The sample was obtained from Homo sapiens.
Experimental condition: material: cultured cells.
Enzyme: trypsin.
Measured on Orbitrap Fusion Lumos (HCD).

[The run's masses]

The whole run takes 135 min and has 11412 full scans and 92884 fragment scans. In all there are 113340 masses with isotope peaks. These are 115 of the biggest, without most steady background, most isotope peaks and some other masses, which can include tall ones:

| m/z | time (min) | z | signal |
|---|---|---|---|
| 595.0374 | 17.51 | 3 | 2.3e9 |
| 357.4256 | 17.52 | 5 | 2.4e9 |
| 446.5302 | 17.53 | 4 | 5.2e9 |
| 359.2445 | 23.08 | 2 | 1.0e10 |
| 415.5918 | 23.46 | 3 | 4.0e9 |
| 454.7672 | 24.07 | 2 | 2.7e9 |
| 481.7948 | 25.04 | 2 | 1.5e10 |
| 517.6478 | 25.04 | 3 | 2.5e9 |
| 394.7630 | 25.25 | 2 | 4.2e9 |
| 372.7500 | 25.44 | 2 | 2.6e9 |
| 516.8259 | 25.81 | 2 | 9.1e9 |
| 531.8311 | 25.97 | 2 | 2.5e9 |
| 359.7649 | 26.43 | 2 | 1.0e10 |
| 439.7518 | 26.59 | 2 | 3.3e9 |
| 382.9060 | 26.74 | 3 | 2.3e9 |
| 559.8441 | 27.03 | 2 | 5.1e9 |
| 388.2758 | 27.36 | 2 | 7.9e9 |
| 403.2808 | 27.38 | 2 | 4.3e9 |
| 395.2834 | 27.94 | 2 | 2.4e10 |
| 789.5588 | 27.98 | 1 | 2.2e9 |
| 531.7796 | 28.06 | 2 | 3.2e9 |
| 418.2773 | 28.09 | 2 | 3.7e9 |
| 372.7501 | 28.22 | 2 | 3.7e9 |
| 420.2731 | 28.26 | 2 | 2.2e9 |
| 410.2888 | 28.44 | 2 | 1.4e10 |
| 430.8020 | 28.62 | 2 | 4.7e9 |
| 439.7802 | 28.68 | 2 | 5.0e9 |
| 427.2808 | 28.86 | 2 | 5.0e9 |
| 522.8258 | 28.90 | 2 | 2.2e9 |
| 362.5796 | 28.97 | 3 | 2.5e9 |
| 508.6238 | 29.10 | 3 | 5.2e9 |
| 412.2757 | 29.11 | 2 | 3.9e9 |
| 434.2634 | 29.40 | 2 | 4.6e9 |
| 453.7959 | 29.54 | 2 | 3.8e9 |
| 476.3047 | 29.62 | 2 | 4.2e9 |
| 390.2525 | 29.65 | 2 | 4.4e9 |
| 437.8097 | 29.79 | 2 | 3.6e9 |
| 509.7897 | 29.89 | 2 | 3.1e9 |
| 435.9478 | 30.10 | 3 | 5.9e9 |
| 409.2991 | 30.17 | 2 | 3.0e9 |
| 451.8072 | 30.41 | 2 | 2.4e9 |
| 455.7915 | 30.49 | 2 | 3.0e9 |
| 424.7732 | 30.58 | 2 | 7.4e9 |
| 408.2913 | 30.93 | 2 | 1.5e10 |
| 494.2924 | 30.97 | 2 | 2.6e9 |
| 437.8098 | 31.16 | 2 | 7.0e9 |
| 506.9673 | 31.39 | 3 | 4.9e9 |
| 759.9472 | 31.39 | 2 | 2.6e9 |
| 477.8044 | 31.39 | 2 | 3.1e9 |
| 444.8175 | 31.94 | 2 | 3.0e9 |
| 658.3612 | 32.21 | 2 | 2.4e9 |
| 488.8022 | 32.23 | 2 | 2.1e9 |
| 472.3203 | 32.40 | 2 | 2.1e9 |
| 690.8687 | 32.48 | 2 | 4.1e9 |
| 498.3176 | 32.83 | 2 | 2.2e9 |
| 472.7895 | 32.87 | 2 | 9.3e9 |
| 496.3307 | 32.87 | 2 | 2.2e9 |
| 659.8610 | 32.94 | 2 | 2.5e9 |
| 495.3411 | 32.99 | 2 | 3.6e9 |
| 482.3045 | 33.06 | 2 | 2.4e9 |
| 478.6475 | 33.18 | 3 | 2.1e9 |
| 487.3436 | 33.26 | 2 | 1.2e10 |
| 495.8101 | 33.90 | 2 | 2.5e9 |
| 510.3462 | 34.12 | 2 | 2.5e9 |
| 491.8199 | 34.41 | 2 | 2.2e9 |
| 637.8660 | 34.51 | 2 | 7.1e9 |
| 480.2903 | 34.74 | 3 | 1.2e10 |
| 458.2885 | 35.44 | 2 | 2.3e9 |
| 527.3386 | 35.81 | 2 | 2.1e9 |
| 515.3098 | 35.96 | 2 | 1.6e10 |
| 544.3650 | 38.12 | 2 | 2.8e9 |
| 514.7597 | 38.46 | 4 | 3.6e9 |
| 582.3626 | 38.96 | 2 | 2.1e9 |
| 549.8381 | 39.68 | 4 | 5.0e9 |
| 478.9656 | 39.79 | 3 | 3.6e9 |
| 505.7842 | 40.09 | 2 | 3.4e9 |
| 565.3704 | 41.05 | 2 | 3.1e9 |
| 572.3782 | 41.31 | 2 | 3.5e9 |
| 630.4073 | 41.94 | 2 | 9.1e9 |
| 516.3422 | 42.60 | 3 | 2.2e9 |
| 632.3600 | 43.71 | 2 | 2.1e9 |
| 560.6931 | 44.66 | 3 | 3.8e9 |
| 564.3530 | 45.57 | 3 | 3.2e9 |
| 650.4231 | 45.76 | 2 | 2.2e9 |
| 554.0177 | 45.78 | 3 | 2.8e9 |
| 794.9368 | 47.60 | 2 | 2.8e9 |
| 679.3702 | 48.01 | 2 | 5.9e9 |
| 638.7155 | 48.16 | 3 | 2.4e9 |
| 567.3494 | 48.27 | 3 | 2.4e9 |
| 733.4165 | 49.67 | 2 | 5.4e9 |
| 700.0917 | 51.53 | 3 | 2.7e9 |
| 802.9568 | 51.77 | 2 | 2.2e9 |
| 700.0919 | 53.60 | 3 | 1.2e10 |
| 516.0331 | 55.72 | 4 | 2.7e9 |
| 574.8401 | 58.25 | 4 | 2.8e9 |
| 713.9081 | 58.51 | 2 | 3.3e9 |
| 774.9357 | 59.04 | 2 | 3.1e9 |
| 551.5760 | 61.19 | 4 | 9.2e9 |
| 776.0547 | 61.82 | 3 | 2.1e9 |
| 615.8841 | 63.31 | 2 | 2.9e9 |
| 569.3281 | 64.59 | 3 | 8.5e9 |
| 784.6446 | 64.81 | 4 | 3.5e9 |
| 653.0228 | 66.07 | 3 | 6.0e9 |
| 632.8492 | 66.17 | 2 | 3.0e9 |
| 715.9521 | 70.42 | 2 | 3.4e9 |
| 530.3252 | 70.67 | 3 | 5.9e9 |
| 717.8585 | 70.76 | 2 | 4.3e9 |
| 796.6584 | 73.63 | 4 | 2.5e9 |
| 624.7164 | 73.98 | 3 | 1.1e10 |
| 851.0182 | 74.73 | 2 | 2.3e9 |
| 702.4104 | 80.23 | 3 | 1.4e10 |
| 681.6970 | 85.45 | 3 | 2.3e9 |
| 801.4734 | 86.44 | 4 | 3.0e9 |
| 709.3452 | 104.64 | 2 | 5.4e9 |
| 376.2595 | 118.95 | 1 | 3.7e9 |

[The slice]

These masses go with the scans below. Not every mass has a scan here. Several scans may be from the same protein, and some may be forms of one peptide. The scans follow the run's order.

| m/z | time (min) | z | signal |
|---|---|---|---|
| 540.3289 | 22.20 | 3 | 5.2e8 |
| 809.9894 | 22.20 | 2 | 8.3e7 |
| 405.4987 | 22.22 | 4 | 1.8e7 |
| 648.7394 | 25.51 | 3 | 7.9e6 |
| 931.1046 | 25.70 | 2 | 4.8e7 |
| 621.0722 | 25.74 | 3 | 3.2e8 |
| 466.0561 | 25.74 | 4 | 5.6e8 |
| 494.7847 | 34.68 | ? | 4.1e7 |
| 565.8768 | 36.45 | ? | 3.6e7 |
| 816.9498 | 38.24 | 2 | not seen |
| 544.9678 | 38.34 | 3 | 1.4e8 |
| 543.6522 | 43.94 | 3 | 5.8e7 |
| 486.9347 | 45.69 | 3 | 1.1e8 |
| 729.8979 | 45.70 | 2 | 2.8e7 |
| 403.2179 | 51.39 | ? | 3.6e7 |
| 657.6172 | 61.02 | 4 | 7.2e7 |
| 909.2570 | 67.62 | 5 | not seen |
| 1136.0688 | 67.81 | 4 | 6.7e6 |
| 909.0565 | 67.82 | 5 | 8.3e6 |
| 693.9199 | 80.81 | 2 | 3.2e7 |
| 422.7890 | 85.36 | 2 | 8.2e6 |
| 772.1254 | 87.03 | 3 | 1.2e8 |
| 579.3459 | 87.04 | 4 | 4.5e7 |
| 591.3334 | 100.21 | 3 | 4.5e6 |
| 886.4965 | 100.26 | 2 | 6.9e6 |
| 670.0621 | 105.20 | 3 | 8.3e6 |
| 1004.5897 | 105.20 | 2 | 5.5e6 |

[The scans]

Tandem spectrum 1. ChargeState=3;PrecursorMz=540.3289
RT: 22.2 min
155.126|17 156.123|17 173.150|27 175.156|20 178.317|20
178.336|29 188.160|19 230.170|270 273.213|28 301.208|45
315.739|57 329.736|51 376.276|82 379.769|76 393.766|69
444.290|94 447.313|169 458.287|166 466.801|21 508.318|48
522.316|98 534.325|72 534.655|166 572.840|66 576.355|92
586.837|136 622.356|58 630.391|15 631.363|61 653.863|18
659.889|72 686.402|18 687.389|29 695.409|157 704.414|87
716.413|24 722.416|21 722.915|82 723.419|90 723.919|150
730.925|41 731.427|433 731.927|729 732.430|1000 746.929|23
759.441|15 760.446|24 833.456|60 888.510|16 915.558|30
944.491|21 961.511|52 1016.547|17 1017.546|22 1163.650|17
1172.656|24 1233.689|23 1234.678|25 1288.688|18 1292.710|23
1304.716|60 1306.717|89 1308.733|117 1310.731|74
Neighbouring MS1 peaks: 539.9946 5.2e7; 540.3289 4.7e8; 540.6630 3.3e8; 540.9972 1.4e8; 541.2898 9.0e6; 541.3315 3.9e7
Peak labels: y1 +K[TMT6plex] at 376.28; y2 +A at 447.31; y3 +E at 576.36; y4 +Q at 704.41; y5 +E at 833.46; y6 +Q at 961.51; y7++ +K[TMT6plex] at 659.89; b1 +[TMT6plex]-A at 301.21; b2++ +K[TMT6plex] at 329.74; b3++ +Q at 393.77; b4 +E at 915.56; b4++ at 458.29; b5++ +Q at 522.32; b6++ +E at 586.84; b7++ +A at 622.36; y4-H2O at 686.40; y4-NH3 at 687.39; y6-NH3 at 944.49; a1 at 273.21; precursor-H2O+++ at 534.33; precursor-NH3+++ at 534.66; cleaved tag at 230.17
Candidate: [TMT6plex]-AK[TMT6plex]QEQEAK[TMT6plex] (prob. 99%)

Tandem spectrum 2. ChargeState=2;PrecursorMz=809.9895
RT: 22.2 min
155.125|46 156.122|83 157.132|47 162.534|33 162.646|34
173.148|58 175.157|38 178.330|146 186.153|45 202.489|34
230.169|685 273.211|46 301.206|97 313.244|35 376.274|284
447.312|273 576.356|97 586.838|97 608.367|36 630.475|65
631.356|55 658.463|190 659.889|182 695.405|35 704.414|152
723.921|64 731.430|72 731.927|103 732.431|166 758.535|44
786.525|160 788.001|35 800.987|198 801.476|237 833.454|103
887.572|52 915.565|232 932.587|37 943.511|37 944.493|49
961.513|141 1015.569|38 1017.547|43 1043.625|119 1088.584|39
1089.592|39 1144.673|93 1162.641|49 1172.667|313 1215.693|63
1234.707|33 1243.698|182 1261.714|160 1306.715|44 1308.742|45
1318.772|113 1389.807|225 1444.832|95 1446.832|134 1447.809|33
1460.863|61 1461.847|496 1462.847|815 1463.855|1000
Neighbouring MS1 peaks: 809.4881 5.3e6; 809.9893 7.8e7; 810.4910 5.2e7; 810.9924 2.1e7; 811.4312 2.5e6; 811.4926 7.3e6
The same neutral mass as scan 1, at another charge and at about the same time. Recurring here: scan 1's b6++, y1, y2, y3, y4, y5, y6 and y7++.
Peak labels: y1 +K[TMT6plex] at 376.27; y2 +A at 447.31; y3 +E at 576.36; y4 +Q at 704.41; y5 +E at 833.45; y6 +Q at 961.51; y7 +K[TMT6plex] at 1318.77; y7++ at 659.89; b1 +[TMT6plex]-A at 301.21; b2 +K[TMT6plex] at 658.46; b3 +Q at 786.53; b4 +E at 915.57; b5 +Q at 1043.63; b6 +E at 1172.67; b6++ at 586.84; b7 +A at 1243.70; y6-H2O at 943.51; y6-NH3 at 944.49; a1 at 273.21; a2 at 630.48; a3 at 758.54; a4 at 887.57; a6 at 1144.67; precursor-H2O++ at 800.99; precursor-NH3++ at 801.48; cleaved tag at 230.17
Candidate: [TMT6plex]-AK[TMT6plex]QEQEAK[TMT6plex] (prob. 99%)

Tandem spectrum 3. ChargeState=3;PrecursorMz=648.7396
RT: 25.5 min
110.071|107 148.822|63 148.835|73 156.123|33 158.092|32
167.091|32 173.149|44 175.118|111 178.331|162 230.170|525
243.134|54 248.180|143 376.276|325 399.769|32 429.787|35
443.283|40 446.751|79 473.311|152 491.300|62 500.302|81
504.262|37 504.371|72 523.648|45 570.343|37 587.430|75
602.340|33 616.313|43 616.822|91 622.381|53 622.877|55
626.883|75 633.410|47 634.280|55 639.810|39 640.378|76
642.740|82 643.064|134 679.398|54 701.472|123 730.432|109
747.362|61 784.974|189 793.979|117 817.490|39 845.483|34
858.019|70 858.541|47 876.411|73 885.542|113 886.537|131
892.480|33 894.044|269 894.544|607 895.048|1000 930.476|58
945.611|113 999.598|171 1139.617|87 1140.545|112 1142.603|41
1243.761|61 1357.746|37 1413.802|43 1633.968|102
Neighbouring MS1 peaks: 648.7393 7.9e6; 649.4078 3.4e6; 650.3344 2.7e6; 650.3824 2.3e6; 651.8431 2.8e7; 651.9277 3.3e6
Peak labels: y1 +K[TMT6plex] at 376.28; y2 +D at 491.30; y4 +PK[TMT6plex] at 945.61; y4++ at 473.31; y7 +PSN at 1243.76; y7++ at 622.38; y8++ +N at 679.40; b1 +[TMT6plex]-K[TMT6plex] at 587.43; b2 +N at 701.47; b3++ +P at 399.77; b4 +S at 885.54; b4++ at 443.28; b5 +N at 999.60; b5++ at 500.30; b8++ +PK[TMT6plex]D at 784.97; precursor-H2O+++ at 642.74; precursor-NH3+++ at 643.06; int(PK[TMT6plex]D) at 570.34; cleaved tag at 230.17; y7++ iso1 at 622.88
Candidate: [TMT6plex]-K[TMT6plex]NPSNPK[TMT6plex]DK[TMT6plex] (prob. 99%)

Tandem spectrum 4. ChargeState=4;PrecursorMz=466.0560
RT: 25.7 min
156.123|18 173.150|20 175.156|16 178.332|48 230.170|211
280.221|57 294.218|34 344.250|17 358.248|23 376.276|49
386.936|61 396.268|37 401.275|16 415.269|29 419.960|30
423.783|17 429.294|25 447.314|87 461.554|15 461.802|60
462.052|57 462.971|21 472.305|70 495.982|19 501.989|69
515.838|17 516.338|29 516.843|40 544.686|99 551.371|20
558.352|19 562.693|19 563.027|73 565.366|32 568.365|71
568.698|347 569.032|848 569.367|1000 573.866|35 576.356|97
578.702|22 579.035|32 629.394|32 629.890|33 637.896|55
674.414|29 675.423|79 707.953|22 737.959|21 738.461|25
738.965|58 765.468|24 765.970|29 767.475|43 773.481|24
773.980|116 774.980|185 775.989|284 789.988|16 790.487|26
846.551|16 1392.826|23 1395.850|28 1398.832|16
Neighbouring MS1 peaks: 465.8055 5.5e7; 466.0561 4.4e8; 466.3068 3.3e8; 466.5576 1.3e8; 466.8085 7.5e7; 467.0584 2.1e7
Peak labels: y1 +K[TMT6plex] at 376.28; y2 +A at 447.31; y3 +E at 576.36; y4 +V at 675.42; y5++ +K[TMT6plex] at 516.84; y6++ +N at 573.87; y7++ +Q at 637.90; b1++ +[TMT6plex]-K[TMT6plex] at 294.22; b2++ +Q at 358.25; b3++ +N at 415.27; b4+++ +K[TMT6plex] at 396.27; b5+++ +V at 429.29; b6++ +E at 707.95; b6+++ at 472.31; b7+++ +A at 495.98; precursor-H2O++++ at 461.55; precursor-NH3++++ at 461.80; cleaved tag at 230.17; precursor-NH3++++ iso1 at 462.05
Candidate: [TMT6plex]-K[TMT6plex]QNK[TMT6plex]VEAK[TMT6plex] (prob. 99%)

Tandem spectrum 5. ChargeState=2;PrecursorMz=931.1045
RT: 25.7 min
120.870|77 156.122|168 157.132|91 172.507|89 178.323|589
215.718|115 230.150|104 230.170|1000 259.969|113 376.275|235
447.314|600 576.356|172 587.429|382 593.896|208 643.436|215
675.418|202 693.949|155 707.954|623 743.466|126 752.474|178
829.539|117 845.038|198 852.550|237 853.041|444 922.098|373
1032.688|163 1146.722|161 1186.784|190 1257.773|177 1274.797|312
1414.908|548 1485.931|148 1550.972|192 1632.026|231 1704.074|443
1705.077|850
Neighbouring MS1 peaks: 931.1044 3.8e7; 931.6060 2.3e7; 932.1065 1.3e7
Same neutral mass as scan 4, at another charge and at about the same time. Shared peaks include that scan's b6++, y1, y2, y3 and y4.
Peak labels: y1 +K[TMT6plex] at 376.28; y2 +A at 447.31; y3 +E at 576.36; y4 +V at 675.42; y5 +K[TMT6plex] at 1032.69; y6 +N at 1146.72; y7 +Q at 1274.80; b1 +[TMT6plex]-K[TMT6plex] at 587.43; b3 +QN at 829.54; b4 +K[TMT6plex] at 1186.78; b4++ at 593.90; b5++ +V at 643.44; b6 +E at 1414.91; b6++ at 707.95; b7 +A at 1485.93; b7++ at 743.47; y7-NH3 at 1257.77; precursor-H2O++ at 922.10; cleaved tag at 230.17
Candidate: [TMT6plex]-K[TMT6plex]QNK[TMT6plex]VEAK[TMT6plex] (prob. 99%)

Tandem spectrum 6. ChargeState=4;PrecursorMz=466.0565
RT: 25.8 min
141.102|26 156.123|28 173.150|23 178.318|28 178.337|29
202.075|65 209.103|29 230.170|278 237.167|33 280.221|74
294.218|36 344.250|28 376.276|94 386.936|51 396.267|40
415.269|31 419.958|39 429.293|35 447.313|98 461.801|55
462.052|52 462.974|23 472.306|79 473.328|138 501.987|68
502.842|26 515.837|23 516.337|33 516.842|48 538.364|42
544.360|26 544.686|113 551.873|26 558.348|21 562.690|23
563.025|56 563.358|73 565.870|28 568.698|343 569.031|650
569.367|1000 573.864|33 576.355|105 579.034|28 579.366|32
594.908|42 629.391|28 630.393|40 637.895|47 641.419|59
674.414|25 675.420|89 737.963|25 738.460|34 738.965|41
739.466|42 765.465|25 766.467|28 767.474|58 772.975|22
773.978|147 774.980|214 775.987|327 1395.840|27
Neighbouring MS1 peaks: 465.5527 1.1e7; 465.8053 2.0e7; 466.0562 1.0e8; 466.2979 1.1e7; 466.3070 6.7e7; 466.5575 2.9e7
The same precursor as scan 4 and at about the same time. The peaks in common include scan 4's b6+++, y1, y2, y3, y4, y5++, y6++ and y7++.
Peak labels: y1 +K[TMT6plex] at 376.28; y2 +A at 447.31; y3 +E at 576.36; y4 +V at 675.42; y5++ +K[TMT6plex] at 516.84; y6++ +N at 573.86; y7++ +Q at 637.90; b1++ +[TMT6plex]-K[TMT6plex] at 294.22; b3++ +QN at 415.27; b4+++ +K[TMT6plex] at 396.27; b5+++ +V at 429.29; b6+++ +E at 472.31; y3-H2O at 558.35; precursor-NH3++++ at 461.80; cleaved tag at 230.17; precursor-NH3++++ iso1 at 462.05
Candidate: [TMT6plex]-K[TMT6plex]QNK[TMT6plex]VEAK[TMT6plex] (prob. 99%)

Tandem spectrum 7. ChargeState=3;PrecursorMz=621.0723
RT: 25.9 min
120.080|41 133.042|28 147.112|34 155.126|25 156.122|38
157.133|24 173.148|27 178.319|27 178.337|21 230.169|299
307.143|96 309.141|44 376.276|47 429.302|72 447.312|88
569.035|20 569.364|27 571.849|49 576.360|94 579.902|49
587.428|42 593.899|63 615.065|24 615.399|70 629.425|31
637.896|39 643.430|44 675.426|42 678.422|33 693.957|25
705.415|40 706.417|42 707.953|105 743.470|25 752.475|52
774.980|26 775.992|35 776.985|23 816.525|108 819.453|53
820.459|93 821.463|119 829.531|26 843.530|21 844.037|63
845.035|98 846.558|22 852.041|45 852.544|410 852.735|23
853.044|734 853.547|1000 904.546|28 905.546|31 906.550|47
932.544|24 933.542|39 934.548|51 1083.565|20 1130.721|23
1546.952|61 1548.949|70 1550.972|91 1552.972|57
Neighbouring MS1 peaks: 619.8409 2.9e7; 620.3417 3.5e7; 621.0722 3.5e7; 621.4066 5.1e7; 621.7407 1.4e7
The same neutral mass as scan 4, in a different charge state and at about the same time. Recurring here: that scan's b6++, y1, y2, y3, y4 and y7++.
Peak labels: y1 +K[TMT6plex] at 376.28; y2 +A at 447.31; y3 +E at 576.36; y4 +V at 675.43; y7++ +QNK[TMT6plex] at 637.90; b1 +[TMT6plex]-K[TMT6plex] at 587.43; b3 +QN at 829.53; b4++ +K[TMT6plex] at 593.90; b5++ +V at 643.43; b6++ +E at 707.95; b7++ +A at 743.47; y2-H2O at 429.30; precursor-H2O+++ at 615.07; precursor-NH3+++ at 615.40; cleaved tag at 230.17
Candidate: [TMT6plex]-K[TMT6plex]QNK[TMT6plex]VEAK[TMT6plex] (prob. 90%)

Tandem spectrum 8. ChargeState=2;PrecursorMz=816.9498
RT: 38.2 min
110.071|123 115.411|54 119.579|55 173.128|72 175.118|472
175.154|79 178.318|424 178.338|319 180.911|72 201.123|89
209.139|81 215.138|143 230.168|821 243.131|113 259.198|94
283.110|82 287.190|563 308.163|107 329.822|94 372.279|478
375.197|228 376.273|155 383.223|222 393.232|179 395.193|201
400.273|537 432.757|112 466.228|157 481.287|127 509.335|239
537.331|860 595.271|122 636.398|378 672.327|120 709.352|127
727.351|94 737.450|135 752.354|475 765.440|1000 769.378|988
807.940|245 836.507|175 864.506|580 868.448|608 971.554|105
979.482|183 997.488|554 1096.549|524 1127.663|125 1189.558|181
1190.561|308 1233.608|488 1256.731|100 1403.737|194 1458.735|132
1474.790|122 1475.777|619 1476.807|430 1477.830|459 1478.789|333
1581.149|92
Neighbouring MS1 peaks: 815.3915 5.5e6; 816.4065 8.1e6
Peak labels: y1 +R at 175.12; y3 +AE at 375.20; y6 +PAE at 672.33; y7 +P at 769.38; y8 +V at 868.45; y9 +E at 997.49; y10 +V at 1096.55; y11 +H at 1233.61; b1 +[TMT6plex]-G at 287.19; b2 +I at 400.27; b3 +H at 537.33; b4 +V at 636.40; b5 +E at 765.44; b6 +V at 864.51; b6++ at 432.76; b7++ +P at 481.29; y7-NH3 at 752.35; y9-H2O at 979.48; a1 at 259.20; a2 at 372.28; a3 at 509.34; a5 at 737.45; a6 at 836.51; precursor-H2O++ at 807.94; int(PPAEA) at 466.23; int(PPAEAE) at 595.27; immonium H at 110.07; cleaved tag at 230.17
Candidate: [TMT6plex]-GIHVEVPPAEAER (prob. 99%)

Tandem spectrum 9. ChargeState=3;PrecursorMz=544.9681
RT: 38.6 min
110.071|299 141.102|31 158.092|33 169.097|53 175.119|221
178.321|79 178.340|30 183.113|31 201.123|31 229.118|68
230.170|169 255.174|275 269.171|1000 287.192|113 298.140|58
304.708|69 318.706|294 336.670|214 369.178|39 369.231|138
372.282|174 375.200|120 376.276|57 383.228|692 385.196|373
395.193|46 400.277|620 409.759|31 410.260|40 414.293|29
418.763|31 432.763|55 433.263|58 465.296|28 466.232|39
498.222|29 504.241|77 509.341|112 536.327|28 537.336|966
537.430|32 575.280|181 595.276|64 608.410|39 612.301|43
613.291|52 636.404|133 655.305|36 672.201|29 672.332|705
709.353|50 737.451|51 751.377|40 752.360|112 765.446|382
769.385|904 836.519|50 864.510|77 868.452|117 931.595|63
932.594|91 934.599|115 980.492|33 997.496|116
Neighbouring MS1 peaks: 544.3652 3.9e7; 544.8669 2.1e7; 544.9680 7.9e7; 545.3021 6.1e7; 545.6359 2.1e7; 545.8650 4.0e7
Same neutral mass as scan 8, at another charge and at about the same time. The peaks in common include that scan's b6, b6++, y1, y3, y6, y7, y8 and y9.
Peak labels: y1 +R at 175.12; y3 +AE at 375.20; y4 +E at 504.24; y5 +A at 575.28; y6 +P at 672.33; y6++ at 336.67; y7 +P at 769.39; y7++ at 385.20; y8 +V at 868.45; y9 +E at 997.50; b1 +[TMT6plex]-G at 287.19; b2 +I at 400.28; b3 +H at 537.34; b3++ at 269.17; b4 +V at 636.40; b4++ at 318.71; b5 +E at 765.45; b5++ at 383.23; b6 +V at 864.51; b6++ at 432.76; y1-NH3 at 158.09; y6-NH3 at 655.31; y7-H2O at 751.38; y7-NH3 at 752.36; a2 at 372.28; a3 at 509.34; a4 at 608.41; a5 at 737.45; a6 at 836.52; int(PA-CO) at 141.10; int(PA) at 169.10; int(VE-CO) at 201.12; int(VE) at 229.12; int(PAE) at 298.14; int(PAEA) at 369.18; int(PPAE) at 395.19; int(PPAEA) at 466.23; int(PAEAE) at 498.22; int(PPAEAE) at 595.28; immonium H at 110.07; cleaved tag at 230.17; b6++ iso1 at 433.26
Candidate: [TMT6plex]-GIHVEVPPAEAER (prob. 99%)

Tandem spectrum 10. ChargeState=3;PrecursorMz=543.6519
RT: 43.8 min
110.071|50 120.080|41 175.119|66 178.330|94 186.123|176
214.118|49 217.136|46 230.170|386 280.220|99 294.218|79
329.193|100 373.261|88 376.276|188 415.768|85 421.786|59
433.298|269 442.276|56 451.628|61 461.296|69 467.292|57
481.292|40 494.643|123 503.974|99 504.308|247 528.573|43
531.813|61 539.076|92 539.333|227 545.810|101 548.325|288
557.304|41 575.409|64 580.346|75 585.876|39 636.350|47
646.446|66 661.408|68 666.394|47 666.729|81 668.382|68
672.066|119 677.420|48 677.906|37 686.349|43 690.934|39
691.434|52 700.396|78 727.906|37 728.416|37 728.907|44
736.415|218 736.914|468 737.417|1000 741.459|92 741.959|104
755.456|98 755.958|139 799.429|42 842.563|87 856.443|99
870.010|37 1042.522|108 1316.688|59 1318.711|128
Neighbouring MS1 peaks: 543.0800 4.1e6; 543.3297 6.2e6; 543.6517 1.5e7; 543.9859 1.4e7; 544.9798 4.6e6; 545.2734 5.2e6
Peak labels: y1 +K[TMT6plex] at 376.28; y3 +EY at 668.38; y4 +M at 799.43; y5 +G at 856.44; y6 +W at 1042.52; b1++ +[TMT6plex]-K[TMT6plex] at 294.22; b3++ +WG at 415.77; b4++ +M at 481.29; b5++ +E at 545.81; cleaved tag at 230.17
Candidate: [TMT6plex]-K[TMT6plex]WGMEYK[TMT6plex] (prob. 90%)

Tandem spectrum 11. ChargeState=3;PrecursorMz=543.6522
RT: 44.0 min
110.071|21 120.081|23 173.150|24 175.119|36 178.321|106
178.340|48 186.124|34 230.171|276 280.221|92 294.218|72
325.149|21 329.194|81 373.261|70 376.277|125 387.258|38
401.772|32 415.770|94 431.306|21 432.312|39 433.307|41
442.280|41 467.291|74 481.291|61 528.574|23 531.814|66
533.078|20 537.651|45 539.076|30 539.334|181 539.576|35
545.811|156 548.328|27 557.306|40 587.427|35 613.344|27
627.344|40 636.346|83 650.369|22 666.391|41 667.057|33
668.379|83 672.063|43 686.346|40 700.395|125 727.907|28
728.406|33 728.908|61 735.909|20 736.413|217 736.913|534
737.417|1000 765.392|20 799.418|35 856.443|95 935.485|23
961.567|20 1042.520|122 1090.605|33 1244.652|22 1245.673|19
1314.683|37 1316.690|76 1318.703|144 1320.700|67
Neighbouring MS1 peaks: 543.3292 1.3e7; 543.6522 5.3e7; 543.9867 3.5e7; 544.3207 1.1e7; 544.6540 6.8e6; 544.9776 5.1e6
Same precursor as scan 10 and at about the same time. Recurring here: scan 10's b3++, b4++, b5++, y1, y3, y4, y5 and y6.
Peak labels: y1 +K[TMT6plex] at 376.28; y2 +Y at 539.33; y3 +E at 668.38; y4 +M at 799.42; y5 +G at 856.44; y6 +W at 1042.52; b1 +[TMT6plex]-K[TMT6plex] at 587.43; b1++ at 294.22; b2++ +W at 387.26; b3++ +G at 415.77; b4 +M at 961.57; b4++ at 481.29; b5 +E at 1090.61; b5++ at 545.81; b6++ +Y at 627.34; y3-H2O at 650.37; precursor-H2O+++ at 537.65; cleaved tag at 230.17
Candidate: [TMT6plex]-K[TMT6plex]WGMEYK[TMT6plex] (prob. 99%)

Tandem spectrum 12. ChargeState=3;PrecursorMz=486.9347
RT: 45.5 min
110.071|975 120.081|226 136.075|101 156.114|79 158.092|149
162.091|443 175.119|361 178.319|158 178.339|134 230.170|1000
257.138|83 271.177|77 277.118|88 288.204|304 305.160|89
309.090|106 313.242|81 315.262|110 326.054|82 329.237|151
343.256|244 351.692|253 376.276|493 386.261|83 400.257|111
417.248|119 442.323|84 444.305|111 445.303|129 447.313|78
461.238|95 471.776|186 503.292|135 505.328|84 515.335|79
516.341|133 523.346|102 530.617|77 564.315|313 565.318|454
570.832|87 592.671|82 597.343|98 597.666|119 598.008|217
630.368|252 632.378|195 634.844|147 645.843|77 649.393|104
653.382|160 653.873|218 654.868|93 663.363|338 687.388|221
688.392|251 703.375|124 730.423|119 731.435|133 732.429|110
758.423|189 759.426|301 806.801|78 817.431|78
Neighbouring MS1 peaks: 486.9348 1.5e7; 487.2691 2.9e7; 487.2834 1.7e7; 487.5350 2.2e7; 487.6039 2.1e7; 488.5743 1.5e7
Peak labels: y1 +R at 175.12; y2 +L at 288.20; y3 +E at 417.25; y4 +F at 564.32; b1 +[TMT6plex]-I at 343.26; b2 +T at 444.31; b3 +A at 515.34; b4 +D at 630.37; b5 +G at 687.39; b6 +A at 758.42; y1-NH3 at 158.09; y2-NH3 at 271.18; a1 at 315.26; immonium H at 110.07; immonium F at 120.08; cleaved tag at 230.17
Candidate: [TMT6plex]-ITADGAHFELR (prob. 99%)

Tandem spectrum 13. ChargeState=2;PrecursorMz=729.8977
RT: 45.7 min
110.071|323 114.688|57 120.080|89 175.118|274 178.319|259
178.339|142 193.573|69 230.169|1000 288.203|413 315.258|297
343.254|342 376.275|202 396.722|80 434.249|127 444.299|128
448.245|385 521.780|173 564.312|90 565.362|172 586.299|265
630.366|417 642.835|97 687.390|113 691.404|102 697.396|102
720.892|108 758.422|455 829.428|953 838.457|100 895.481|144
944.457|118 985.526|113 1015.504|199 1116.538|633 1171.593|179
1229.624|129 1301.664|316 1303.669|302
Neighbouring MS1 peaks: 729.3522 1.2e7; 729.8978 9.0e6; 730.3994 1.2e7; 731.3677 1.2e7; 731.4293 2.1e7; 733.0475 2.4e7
Same neutral mass as scan 12, at another charge and at about the same time. The peaks in common include scan 12's b1, b2, b4, b5, b6, y1, y2 and y4.
Peak labels: y1 +R at 175.12; y2 +L at 288.20; y4 +FE at 564.31; y7 +GAH at 829.43; y8 +D at 944.46; y9 +A at 1015.50; y10 +T at 1116.54; b1 +[TMT6plex]-I at 343.25; b2 +T at 444.30; b4 +AD at 630.37; b5 +G at 687.39; b6 +A at 758.42; b7 +H at 895.48; b7++ at 448.25; b8++ +F at 521.78; b9 +E at 1171.59; b9++ at 586.30; b10++ +L at 642.84; a1 at 315.26; precursor-H2O++ at 720.89; immonium H at 110.07; immonium F at 120.08; cleaved tag at 230.17
Candidate: [TMT6plex]-ITADGAHFELR (prob. 99%)

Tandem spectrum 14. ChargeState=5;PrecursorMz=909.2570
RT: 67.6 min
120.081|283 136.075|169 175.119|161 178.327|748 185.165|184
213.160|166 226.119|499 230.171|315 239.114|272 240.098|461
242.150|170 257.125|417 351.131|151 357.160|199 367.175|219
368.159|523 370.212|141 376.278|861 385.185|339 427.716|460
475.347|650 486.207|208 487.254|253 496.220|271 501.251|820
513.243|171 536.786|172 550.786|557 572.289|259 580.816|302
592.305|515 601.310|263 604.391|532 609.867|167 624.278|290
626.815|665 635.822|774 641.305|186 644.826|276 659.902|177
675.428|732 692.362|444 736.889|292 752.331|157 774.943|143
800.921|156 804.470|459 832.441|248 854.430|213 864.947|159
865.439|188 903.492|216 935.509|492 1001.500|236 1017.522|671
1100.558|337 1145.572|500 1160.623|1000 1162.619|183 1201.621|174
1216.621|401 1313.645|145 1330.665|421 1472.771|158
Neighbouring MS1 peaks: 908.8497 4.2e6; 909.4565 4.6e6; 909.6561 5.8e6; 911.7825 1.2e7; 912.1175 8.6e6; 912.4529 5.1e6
Peak labels: y1 +K[TMT6plex] at 376.28; y2 +V at 475.35; y3 +E at 604.39; y4 +A at 675.43; y5 +E at 804.47; y6 +M at 935.51; y8 +PQ at 1160.62; y8++ at 580.82; b5 at 854.43; b5++ at 427.72; b6 +F at 1001.50; b6++ at 501.25; b7 +V at 1100.56; b7++ at 550.79; b8 +T at 1201.62; b8++ at 601.31; b9++ +S at 644.83; b11 +LA at 1472.77; b11++ at 736.89; b12++ +Q at 800.92; b13++ +Q at 864.95; b8-H2O++ at 592.31; b9-H2O++ at 635.82; b10-H2O++ at 692.36; int(PQ) at 226.12; int(QL) at 242.15; int(QQ) at 257.13; int(QMP) at 357.16; int(QQL) at 370.21; int(QQQ) at 385.19; int(PQME) at 486.21; int(QQQQ) at 513.24; immonium F at 120.08; cleaved tag at 230.17
Candidate: [TMT6plex]-TQHEEFVTSLAQQQQQQQQQQQQLQMPQMEAEVK[TMT6plex] selected as M+1 (prob. 80%)

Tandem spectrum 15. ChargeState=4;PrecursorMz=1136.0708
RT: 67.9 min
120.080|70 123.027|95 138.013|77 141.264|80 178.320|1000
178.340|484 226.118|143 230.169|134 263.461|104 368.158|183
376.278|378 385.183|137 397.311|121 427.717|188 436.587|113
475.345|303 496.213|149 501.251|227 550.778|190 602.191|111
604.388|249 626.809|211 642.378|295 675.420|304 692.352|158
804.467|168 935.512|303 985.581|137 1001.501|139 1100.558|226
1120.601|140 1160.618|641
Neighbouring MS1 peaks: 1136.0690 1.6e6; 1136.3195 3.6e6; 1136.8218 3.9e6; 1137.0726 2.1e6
Peak labels: y1 +K[TMT6plex] at 376.28; y2 +V at 475.35; y3 +E at 604.39; y4 +A at 675.42; y5 +E at 804.47; y6 +M at 935.51; y8 +PQ at 1160.62; b5++ at 427.72; b6 +F at 1001.50; b6++ at 501.25; b7 +V at 1100.56; b7++ at 550.78; b10-H2O++ at 692.35; int(PQ) at 226.12; int(QQQ) at 385.18; immonium F at 120.08; cleaved tag at 230.17
Candidate: [TMT6plex]-TQHEEFVTSLAQQQQQQQQQQQQLQMPQMEAEVK[TMT6plex] (prob. 90%)

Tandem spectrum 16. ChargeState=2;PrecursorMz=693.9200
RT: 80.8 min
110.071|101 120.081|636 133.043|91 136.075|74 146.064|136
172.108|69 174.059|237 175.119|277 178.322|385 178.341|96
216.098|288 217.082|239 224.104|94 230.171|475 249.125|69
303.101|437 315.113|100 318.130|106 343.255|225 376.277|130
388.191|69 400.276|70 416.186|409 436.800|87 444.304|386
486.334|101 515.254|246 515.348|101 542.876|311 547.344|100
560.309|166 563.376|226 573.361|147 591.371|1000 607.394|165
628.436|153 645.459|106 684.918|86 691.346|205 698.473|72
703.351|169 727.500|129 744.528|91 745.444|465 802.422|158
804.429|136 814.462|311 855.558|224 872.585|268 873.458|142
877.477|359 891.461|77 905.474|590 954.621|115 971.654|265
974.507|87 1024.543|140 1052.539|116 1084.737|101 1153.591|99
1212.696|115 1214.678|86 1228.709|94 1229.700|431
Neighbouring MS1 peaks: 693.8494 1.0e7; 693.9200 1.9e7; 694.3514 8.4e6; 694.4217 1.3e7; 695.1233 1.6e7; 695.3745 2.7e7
Peak labels: y1 +R at 175.12; y3 +LK[TMT6plex] at 645.46; y4 +V at 744.53; y5 +Q at 872.59; y5++ at 436.80; y6 +V at 971.65; y6++ at 486.33; y7 +L at 1084.74; y7++ at 542.88; y8++ +E at 607.39; b1 +[Acetyl]-M at 174.06; b2 +E at 303.10; b3 +L at 416.19; b4 +V at 515.25; y2-NH3 at 515.35; y3-NH3 at 628.44; y4-NH3 at 727.50; y5-NH3 at 855.56; y6-NH3 at 954.62; a1 at 146.06; a3 at 388.19; precursor-H2O++ at 684.92; int(QVLK[TMT6plex]) at 698.47; cleaved tag at 230.17
Candidate: [Acetyl]-MELVQVLK[TMT6plex]R (prob. 99%)

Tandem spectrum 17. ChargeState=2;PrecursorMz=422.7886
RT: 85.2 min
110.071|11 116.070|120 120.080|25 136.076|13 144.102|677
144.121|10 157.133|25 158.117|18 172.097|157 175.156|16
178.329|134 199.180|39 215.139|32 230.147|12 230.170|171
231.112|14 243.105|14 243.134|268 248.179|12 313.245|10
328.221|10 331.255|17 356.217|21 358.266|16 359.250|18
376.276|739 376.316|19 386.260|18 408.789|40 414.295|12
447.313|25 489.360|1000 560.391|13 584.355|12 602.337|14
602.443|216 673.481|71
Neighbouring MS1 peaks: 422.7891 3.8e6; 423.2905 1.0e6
Peak labels: none made
Candidate: not identified

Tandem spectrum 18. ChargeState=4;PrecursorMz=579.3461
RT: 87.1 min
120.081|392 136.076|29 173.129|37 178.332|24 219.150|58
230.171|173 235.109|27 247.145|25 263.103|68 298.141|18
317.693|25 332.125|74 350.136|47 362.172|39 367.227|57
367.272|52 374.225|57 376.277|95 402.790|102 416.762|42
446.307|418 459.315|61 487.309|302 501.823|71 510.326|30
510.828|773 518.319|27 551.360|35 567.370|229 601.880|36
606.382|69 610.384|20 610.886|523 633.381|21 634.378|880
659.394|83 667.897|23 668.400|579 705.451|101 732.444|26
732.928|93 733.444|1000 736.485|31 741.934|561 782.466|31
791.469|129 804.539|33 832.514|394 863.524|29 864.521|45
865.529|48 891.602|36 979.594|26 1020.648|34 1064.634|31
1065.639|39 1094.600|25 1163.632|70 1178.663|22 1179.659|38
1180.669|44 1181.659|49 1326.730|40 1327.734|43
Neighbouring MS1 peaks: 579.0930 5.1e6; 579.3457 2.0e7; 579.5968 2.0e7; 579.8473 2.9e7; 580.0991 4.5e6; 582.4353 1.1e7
Peak labels: y1 +K[TMT6plex] at 376.28; y2++ +K[TMT6plex] at 367.27; y3++ +A at 402.79; y4 +S at 891.60; y4++ at 446.31; y5 +E at 1020.65; y5++ at 510.83; y6++ +I at 567.37; y7++ +S at 610.89; y8++ +D at 668.40; y9++ +F at 741.93; y10++ +V at 791.47; b2 +[TMT6plex]-GS at 374.23; b3 +I at 487.31; b4 +F at 634.38; b5 +V at 733.44; b6 +V at 832.51; y5-H2O++ at 501.82; y7-H2O++ at 601.88; y8-H2O++ at 659.39; y9-H2O++ at 732.93; y10-H2O++ at 782.47; b9-H2O at 1163.63; a3 at 459.32; a4 at 606.38; a5 at 705.45; int(FV-CO) at 219.15; int(FD-CO) at 235.11; int(FV) at 247.15; int(FD) at 263.10; int(FDS-H2O) at 332.13; int(FDS) at 350.14; int(VFD) at 362.17; immonium F at 120.08; cleaved tag at 230.17
Candidate: [TMT6plex]-GSIFVVFDSIESAK[TMT6plex]K[TMT6plex] (prob. 99%)

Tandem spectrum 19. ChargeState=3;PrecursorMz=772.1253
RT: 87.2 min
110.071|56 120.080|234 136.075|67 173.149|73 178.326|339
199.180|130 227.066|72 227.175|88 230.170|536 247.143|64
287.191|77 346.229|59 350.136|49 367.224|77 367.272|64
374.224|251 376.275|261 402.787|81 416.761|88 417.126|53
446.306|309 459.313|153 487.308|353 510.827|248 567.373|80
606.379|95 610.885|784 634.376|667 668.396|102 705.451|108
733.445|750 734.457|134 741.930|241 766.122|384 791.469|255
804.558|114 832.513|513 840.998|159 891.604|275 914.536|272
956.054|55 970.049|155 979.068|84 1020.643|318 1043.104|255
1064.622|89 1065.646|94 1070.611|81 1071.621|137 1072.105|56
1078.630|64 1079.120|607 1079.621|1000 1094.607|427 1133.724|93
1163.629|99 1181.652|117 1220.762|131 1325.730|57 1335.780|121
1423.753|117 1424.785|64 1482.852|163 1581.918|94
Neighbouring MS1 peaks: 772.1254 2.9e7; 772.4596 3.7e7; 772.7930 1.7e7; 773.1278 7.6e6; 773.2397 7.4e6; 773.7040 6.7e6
Same neutral mass as scan 18, at another charge and at about the same time. Shared peaks include scan 18's y4++, y5, y5++, y6++, y7++, y8++, y9++ and y10++.
Peak labels: y1 +K[TMT6plex] at 376.28; y2++ +K[TMT6plex] at 367.27; y3++ +A at 402.79; y4 +S at 891.60; y4++ at 446.31; y5 +E at 1020.64; y5++ at 510.83; y6 +I at 1133.72; y6++ at 567.37; y7 +S at 1220.76; y7++ at 610.89; y8 +D at 1335.78; y8++ at 668.40; y9 +F at 1482.85; y9++ at 741.93; y10 +V at 1581.92; y10++ at 791.47; y11++ +V at 841.00; y12++ +F at 914.54; b1 +[TMT6plex]-G at 287.19; b2 +S at 374.22; b3 +I at 487.31; b4 +F at 634.38; b5 +V at 733.45; b6 +V at 832.51; b8 +FD at 1094.61; b9 +S at 1181.65; b11 +IE at 1423.75; b14++ +SAK[TMT6plex] at 970.05; b9-H2O at 1163.63; a2 at 346.23; a3 at 459.31; a4 at 606.38; a5 at 705.45; precursor-H2O+++ at 766.12; int(FV) at 247.14; int(FDS) at 350.14; immonium F at 120.08; cleaved tag at 230.17
Candidate: [TMT6plex]-GSIFVVFDSIESAK[TMT6plex]K[TMT6plex] (prob. 99%)

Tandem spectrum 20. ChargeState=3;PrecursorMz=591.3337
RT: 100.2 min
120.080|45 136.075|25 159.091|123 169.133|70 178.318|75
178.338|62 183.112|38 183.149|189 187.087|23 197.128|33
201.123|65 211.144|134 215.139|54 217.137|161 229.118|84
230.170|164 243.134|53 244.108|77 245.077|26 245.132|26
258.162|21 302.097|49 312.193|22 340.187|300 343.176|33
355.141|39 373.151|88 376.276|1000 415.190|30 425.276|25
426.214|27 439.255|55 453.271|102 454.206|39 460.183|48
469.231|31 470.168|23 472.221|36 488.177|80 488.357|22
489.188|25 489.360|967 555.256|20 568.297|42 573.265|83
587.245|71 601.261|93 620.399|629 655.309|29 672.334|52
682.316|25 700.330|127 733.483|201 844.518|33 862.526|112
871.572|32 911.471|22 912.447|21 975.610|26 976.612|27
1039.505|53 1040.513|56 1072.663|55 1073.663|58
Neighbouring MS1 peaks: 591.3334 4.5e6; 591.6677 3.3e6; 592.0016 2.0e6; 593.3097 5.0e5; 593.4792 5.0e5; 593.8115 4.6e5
Peak labels: y1 +K[TMT6plex] at 376.28; y2 +I at 489.36; y3 +M at 620.40; y4 +I at 733.48; y5 +E at 862.53; y6 +L at 975.61; y7 +P at 1072.66; b2 +LD at 229.12; b5 +EGW at 601.26; b6 +V at 700.33; b9 +PLE at 1039.51; y5-H2O at 844.52; b6-H2O at 682.32; a2 at 201.12; a5 at 573.27; a6 at 672.33; int(VP-CO) at 169.13; int(PL-CO) at 183.15; int(VP) at 197.13; int(PL) at 211.14; int(LE-CO) at 215.14; int(IM-CO) at 217.14; int(LE) at 243.13; int(GW) at 244.11; int(DE) at 245.08; int(IM) at 245.13; int(DEG) at 302.10; int(PLE) at 340.19; int(GWV) at 343.18; int(EGW-H2O) at 355.14; int(EGW) at 373.15; int(VPLE) at 439.26; int(PLEI) at 453.27; int(EGWV) at 472.22; int(DEGW) at 488.18; immonium W at 159.09; cleaved tag at 230.17; y6 iso1 at 976.61; b9 iso1 at 1040.51; y7 iso1 at 1073.66
Candidate: LDEGWVPLEIMIK[TMT6plex] (prob. 99%)

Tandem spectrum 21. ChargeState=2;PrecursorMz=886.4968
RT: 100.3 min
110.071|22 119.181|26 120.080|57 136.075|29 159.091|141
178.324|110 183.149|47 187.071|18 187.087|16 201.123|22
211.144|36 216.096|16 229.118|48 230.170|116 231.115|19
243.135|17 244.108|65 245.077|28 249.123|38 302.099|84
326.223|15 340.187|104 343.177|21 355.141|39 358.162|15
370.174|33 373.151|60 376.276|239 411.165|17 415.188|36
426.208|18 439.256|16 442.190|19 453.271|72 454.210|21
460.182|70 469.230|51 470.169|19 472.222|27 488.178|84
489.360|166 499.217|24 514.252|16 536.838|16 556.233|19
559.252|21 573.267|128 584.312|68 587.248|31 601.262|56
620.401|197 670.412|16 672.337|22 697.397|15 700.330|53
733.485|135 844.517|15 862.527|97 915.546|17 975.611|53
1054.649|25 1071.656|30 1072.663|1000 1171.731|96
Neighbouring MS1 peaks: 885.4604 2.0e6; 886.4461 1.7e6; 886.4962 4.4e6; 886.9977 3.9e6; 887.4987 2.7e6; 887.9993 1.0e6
The same neutral mass as scan 20, at another charge and at about the same time. Recurring here: that scan's b6, y1, y2, y3, y4, y5, y6 and y7.
Peak labels: y1 +K[TMT6plex] at 376.28; y2 +I at 489.36; y3 +M at 620.40; y4 +I at 733.49; y5 +E at 862.53; y6 +L at 975.61; y7 +P at 1072.66; y7++ at 536.84; y8 +V at 1171.73; b2 +LD at 229.12; b3 +E at 358.16; b5 +GW at 601.26; b6 +V at 700.33; y5-H2O at 844.52; y7-H2O at 1054.65; a2 at 201.12; a5 at 573.27; a6 at 672.34; int(PL-CO) at 183.15; int(EG) at 187.07; int(PL) at 211.14; int(LE) at 243.14; int(GW) at 244.11; int(DE) at 245.08; int(DEG) at 302.10; int(PLE) at 340.19; int(GWV) at 343.18; int(EGW-H2O) at 355.14; int(EGW) at 373.15; int(VPLE) at 439.26; int(PLEI) at 453.27; int(EGWV) at 472.22; int(DEGW) at 488.18; int(PLEIM) at 584.31; int(PLEIMI) at 697.40; immonium W at 159.09; cleaved tag at 230.17
Candidate: LDEGWVPLEIMIK[TMT6plex] (prob. 99%)

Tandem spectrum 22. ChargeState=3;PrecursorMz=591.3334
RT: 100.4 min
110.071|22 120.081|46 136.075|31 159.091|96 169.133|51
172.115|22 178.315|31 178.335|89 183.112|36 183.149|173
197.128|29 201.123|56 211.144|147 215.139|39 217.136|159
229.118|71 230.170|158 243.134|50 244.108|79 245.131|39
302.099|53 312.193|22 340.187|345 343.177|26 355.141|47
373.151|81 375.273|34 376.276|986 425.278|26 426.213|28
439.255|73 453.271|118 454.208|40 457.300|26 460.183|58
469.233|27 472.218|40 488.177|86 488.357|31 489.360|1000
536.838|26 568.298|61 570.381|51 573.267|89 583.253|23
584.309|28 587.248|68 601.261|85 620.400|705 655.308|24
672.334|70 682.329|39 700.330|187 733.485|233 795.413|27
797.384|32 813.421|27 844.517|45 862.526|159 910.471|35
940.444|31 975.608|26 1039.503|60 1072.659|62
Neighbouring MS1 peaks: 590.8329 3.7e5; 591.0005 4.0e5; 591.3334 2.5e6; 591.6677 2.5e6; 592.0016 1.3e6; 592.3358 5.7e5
The same neutral mass as scan 21, at another charge and at about the same time. The peaks in common include that scan's y1, y2, y3, y4, y5, y6, y7 and y7++.
Peak labels: y1 +K[TMT6plex] at 376.28; y2 +I at 489.36; y3 +M at 620.40; y4 +I at 733.49; y5 +E at 862.53; y6 +L at 975.61; y7 +P at 1072.66; y7++ at 536.84; b2 +LD at 229.12; b5 +EGW at 601.26; b6 +V at 700.33; b7 +P at 797.38; b8 +L at 910.47; b9 +E at 1039.50; y5-H2O at 844.52; b5-H2O at 583.25; a2 at 201.12; a5 at 573.27; a6 at 672.33; int(VP-CO) at 169.13; int(PL-CO) at 183.15; int(VP) at 197.13; int(PL) at 211.14; int(LE-CO) at 215.14; int(IM-CO) at 217.14; int(LE) at 243.13; int(GW) at 244.11; int(IM) at 245.13; int(DEG) at 302.10; int(PLE) at 340.19; int(GWV) at 343.18; int(EGW-H2O) at 355.14; int(EGW) at 373.15; int(VPLE) at 439.26; int(PLEI) at 453.27; int(EGWV) at 472.22; int(DEGW) at 488.18; int(PLEIM) at 584.31; immonium W at 159.09; cleaved tag at 230.17
Candidate: LDEGWVPLEIMIK[TMT6plex] (prob. 99%)

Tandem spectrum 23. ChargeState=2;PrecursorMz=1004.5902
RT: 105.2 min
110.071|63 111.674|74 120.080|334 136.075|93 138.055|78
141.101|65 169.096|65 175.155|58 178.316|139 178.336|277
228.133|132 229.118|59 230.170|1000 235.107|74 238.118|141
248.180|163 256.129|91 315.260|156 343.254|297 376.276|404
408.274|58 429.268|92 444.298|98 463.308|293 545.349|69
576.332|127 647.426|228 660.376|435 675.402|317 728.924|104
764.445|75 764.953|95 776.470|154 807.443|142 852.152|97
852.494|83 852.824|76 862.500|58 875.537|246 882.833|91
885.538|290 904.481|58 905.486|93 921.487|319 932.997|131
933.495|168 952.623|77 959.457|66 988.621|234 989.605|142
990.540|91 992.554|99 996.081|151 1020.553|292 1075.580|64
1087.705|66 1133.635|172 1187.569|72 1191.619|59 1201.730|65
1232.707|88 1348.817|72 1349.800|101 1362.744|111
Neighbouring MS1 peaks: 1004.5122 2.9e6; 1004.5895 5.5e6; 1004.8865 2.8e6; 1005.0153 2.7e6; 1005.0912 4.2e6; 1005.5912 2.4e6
Peak labels: y1 +K[TMT6plex] at 376.28; y2 +S at 463.31; y4 +AL at 647.43; y5 +E at 776.47; y6 +V at 875.54; y7 +I at 988.62; y8 +V at 1087.71; y9 +N at 1201.73; y10 +F at 1348.82; b1 +[TMT6plex]-L at 343.25; b2 +T at 444.30; b3 +T at 545.35; b4 +D at 660.38; b5 +F at 807.44; b6 +N at 921.49; b7 +V at 1020.55; b8 +I at 1133.64; b9 +V at 1232.71; a1 at 315.26; a7 at 992.55; precursor-NH3++ at 996.08; int(VE) at 229.12; immonium F at 120.08; cleaved tag at 230.17
Candidate: [TMT6plex]-LTTDFNVIVEALSK[TMT6plex] (prob. 99%)

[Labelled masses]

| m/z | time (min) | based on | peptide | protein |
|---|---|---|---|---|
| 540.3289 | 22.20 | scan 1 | [TMT6plex]-AK[TMT6plex]QEQEAK[TMT6plex] | SSB |
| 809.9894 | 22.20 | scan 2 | [TMT6plex]-AK[TMT6plex]QEQEAK[TMT6plex] | SSB |
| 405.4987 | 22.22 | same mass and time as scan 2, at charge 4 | [TMT6plex]-AK[TMT6plex]QEQEAK[TMT6plex] | SSB |
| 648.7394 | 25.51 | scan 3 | [TMT6plex]-K[TMT6plex]NPSNPK[TMT6plex]DK[TMT6plex] | QRICH1 |
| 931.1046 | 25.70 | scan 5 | [TMT6plex]-K[TMT6plex]QNK[TMT6plex]VEAK[TMT6plex] | SSB |
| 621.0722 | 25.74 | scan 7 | [TMT6plex]-K[TMT6plex]QNK[TMT6plex]VEAK[TMT6plex] | SSB |
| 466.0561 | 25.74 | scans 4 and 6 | [TMT6plex]-K[TMT6plex]QNK[TMT6plex]VEAK[TMT6plex] | SSB |
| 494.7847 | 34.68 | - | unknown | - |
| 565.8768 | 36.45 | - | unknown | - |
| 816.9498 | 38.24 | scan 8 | [TMT6plex]-GIHVEVPPAEAER | ETFB |
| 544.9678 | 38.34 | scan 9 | [TMT6plex]-GIHVEVPPAEAER | ETFB |
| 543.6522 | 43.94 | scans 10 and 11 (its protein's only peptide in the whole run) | [TMT6plex]-K[TMT6plex]WGMEYK[TMT6plex] | SNRPF (rests on one peptide) |
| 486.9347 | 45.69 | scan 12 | [TMT6plex]-ITADGAHFELR | CHERP |
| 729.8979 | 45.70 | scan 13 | [TMT6plex]-ITADGAHFELR | CHERP |
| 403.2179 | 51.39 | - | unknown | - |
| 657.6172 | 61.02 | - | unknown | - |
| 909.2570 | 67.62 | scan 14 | [TMT6plex]-TQHEEFVTSLAQQQQQQQQQQQQLQMPQMEAEVK[TMT6plex] selected as M+1 (uncertain) | CHERP, if the peptide is right |
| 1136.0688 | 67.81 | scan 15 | [TMT6plex]-TQHEEFVTSLAQQQQQQQQQQQQLQMPQMEAEVK[TMT6plex] | CHERP |
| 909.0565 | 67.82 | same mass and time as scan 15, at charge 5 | [TMT6plex]-TQHEEFVTSLAQQQQQQQQQQQQLQMPQMEAEVK[TMT6plex] | CHERP |
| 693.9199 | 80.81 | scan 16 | [Acetyl]-MELVQVLK[TMT6plex]R | NDUFA12 |
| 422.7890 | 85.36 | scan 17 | unknown | - |
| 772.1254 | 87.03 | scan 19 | [TMT6plex]-GSIFVVFDSIESAK[TMT6plex]K[TMT6plex] | SSB |
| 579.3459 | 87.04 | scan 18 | [TMT6plex]-GSIFVVFDSIESAK[TMT6plex]K[TMT6plex] | SSB |
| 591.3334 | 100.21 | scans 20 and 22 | LDEGWVPLEIMIK[TMT6plex] | SSB |
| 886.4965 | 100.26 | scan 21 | LDEGWVPLEIMIK[TMT6plex] | SSB |
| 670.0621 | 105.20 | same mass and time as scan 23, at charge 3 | [TMT6plex]-LTTDFNVIVEALSK[TMT6plex] | SSB |
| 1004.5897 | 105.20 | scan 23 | [TMT6plex]-LTTDFNVIVEALSK[TMT6plex] | SSB |

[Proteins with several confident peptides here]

- Scans 1, 2, 4, 5, 6, 7, 18, 19, 20, 21, 22 and 23: 5 peptides of Lupus La protein (SSB, P05455). These scans cover residues 42-54, 61-74, 152-166, 197-204 and 207-214 of its 408 residues.
- Scans 12, 13 and 15: 2 peptides of Calcium homeostasis endoplasmic reticulum protein (CHERP, Q8IWX8). These scans cover residues 201-211 and 319-352 of its 916 residues. Scan 14 may belong here too.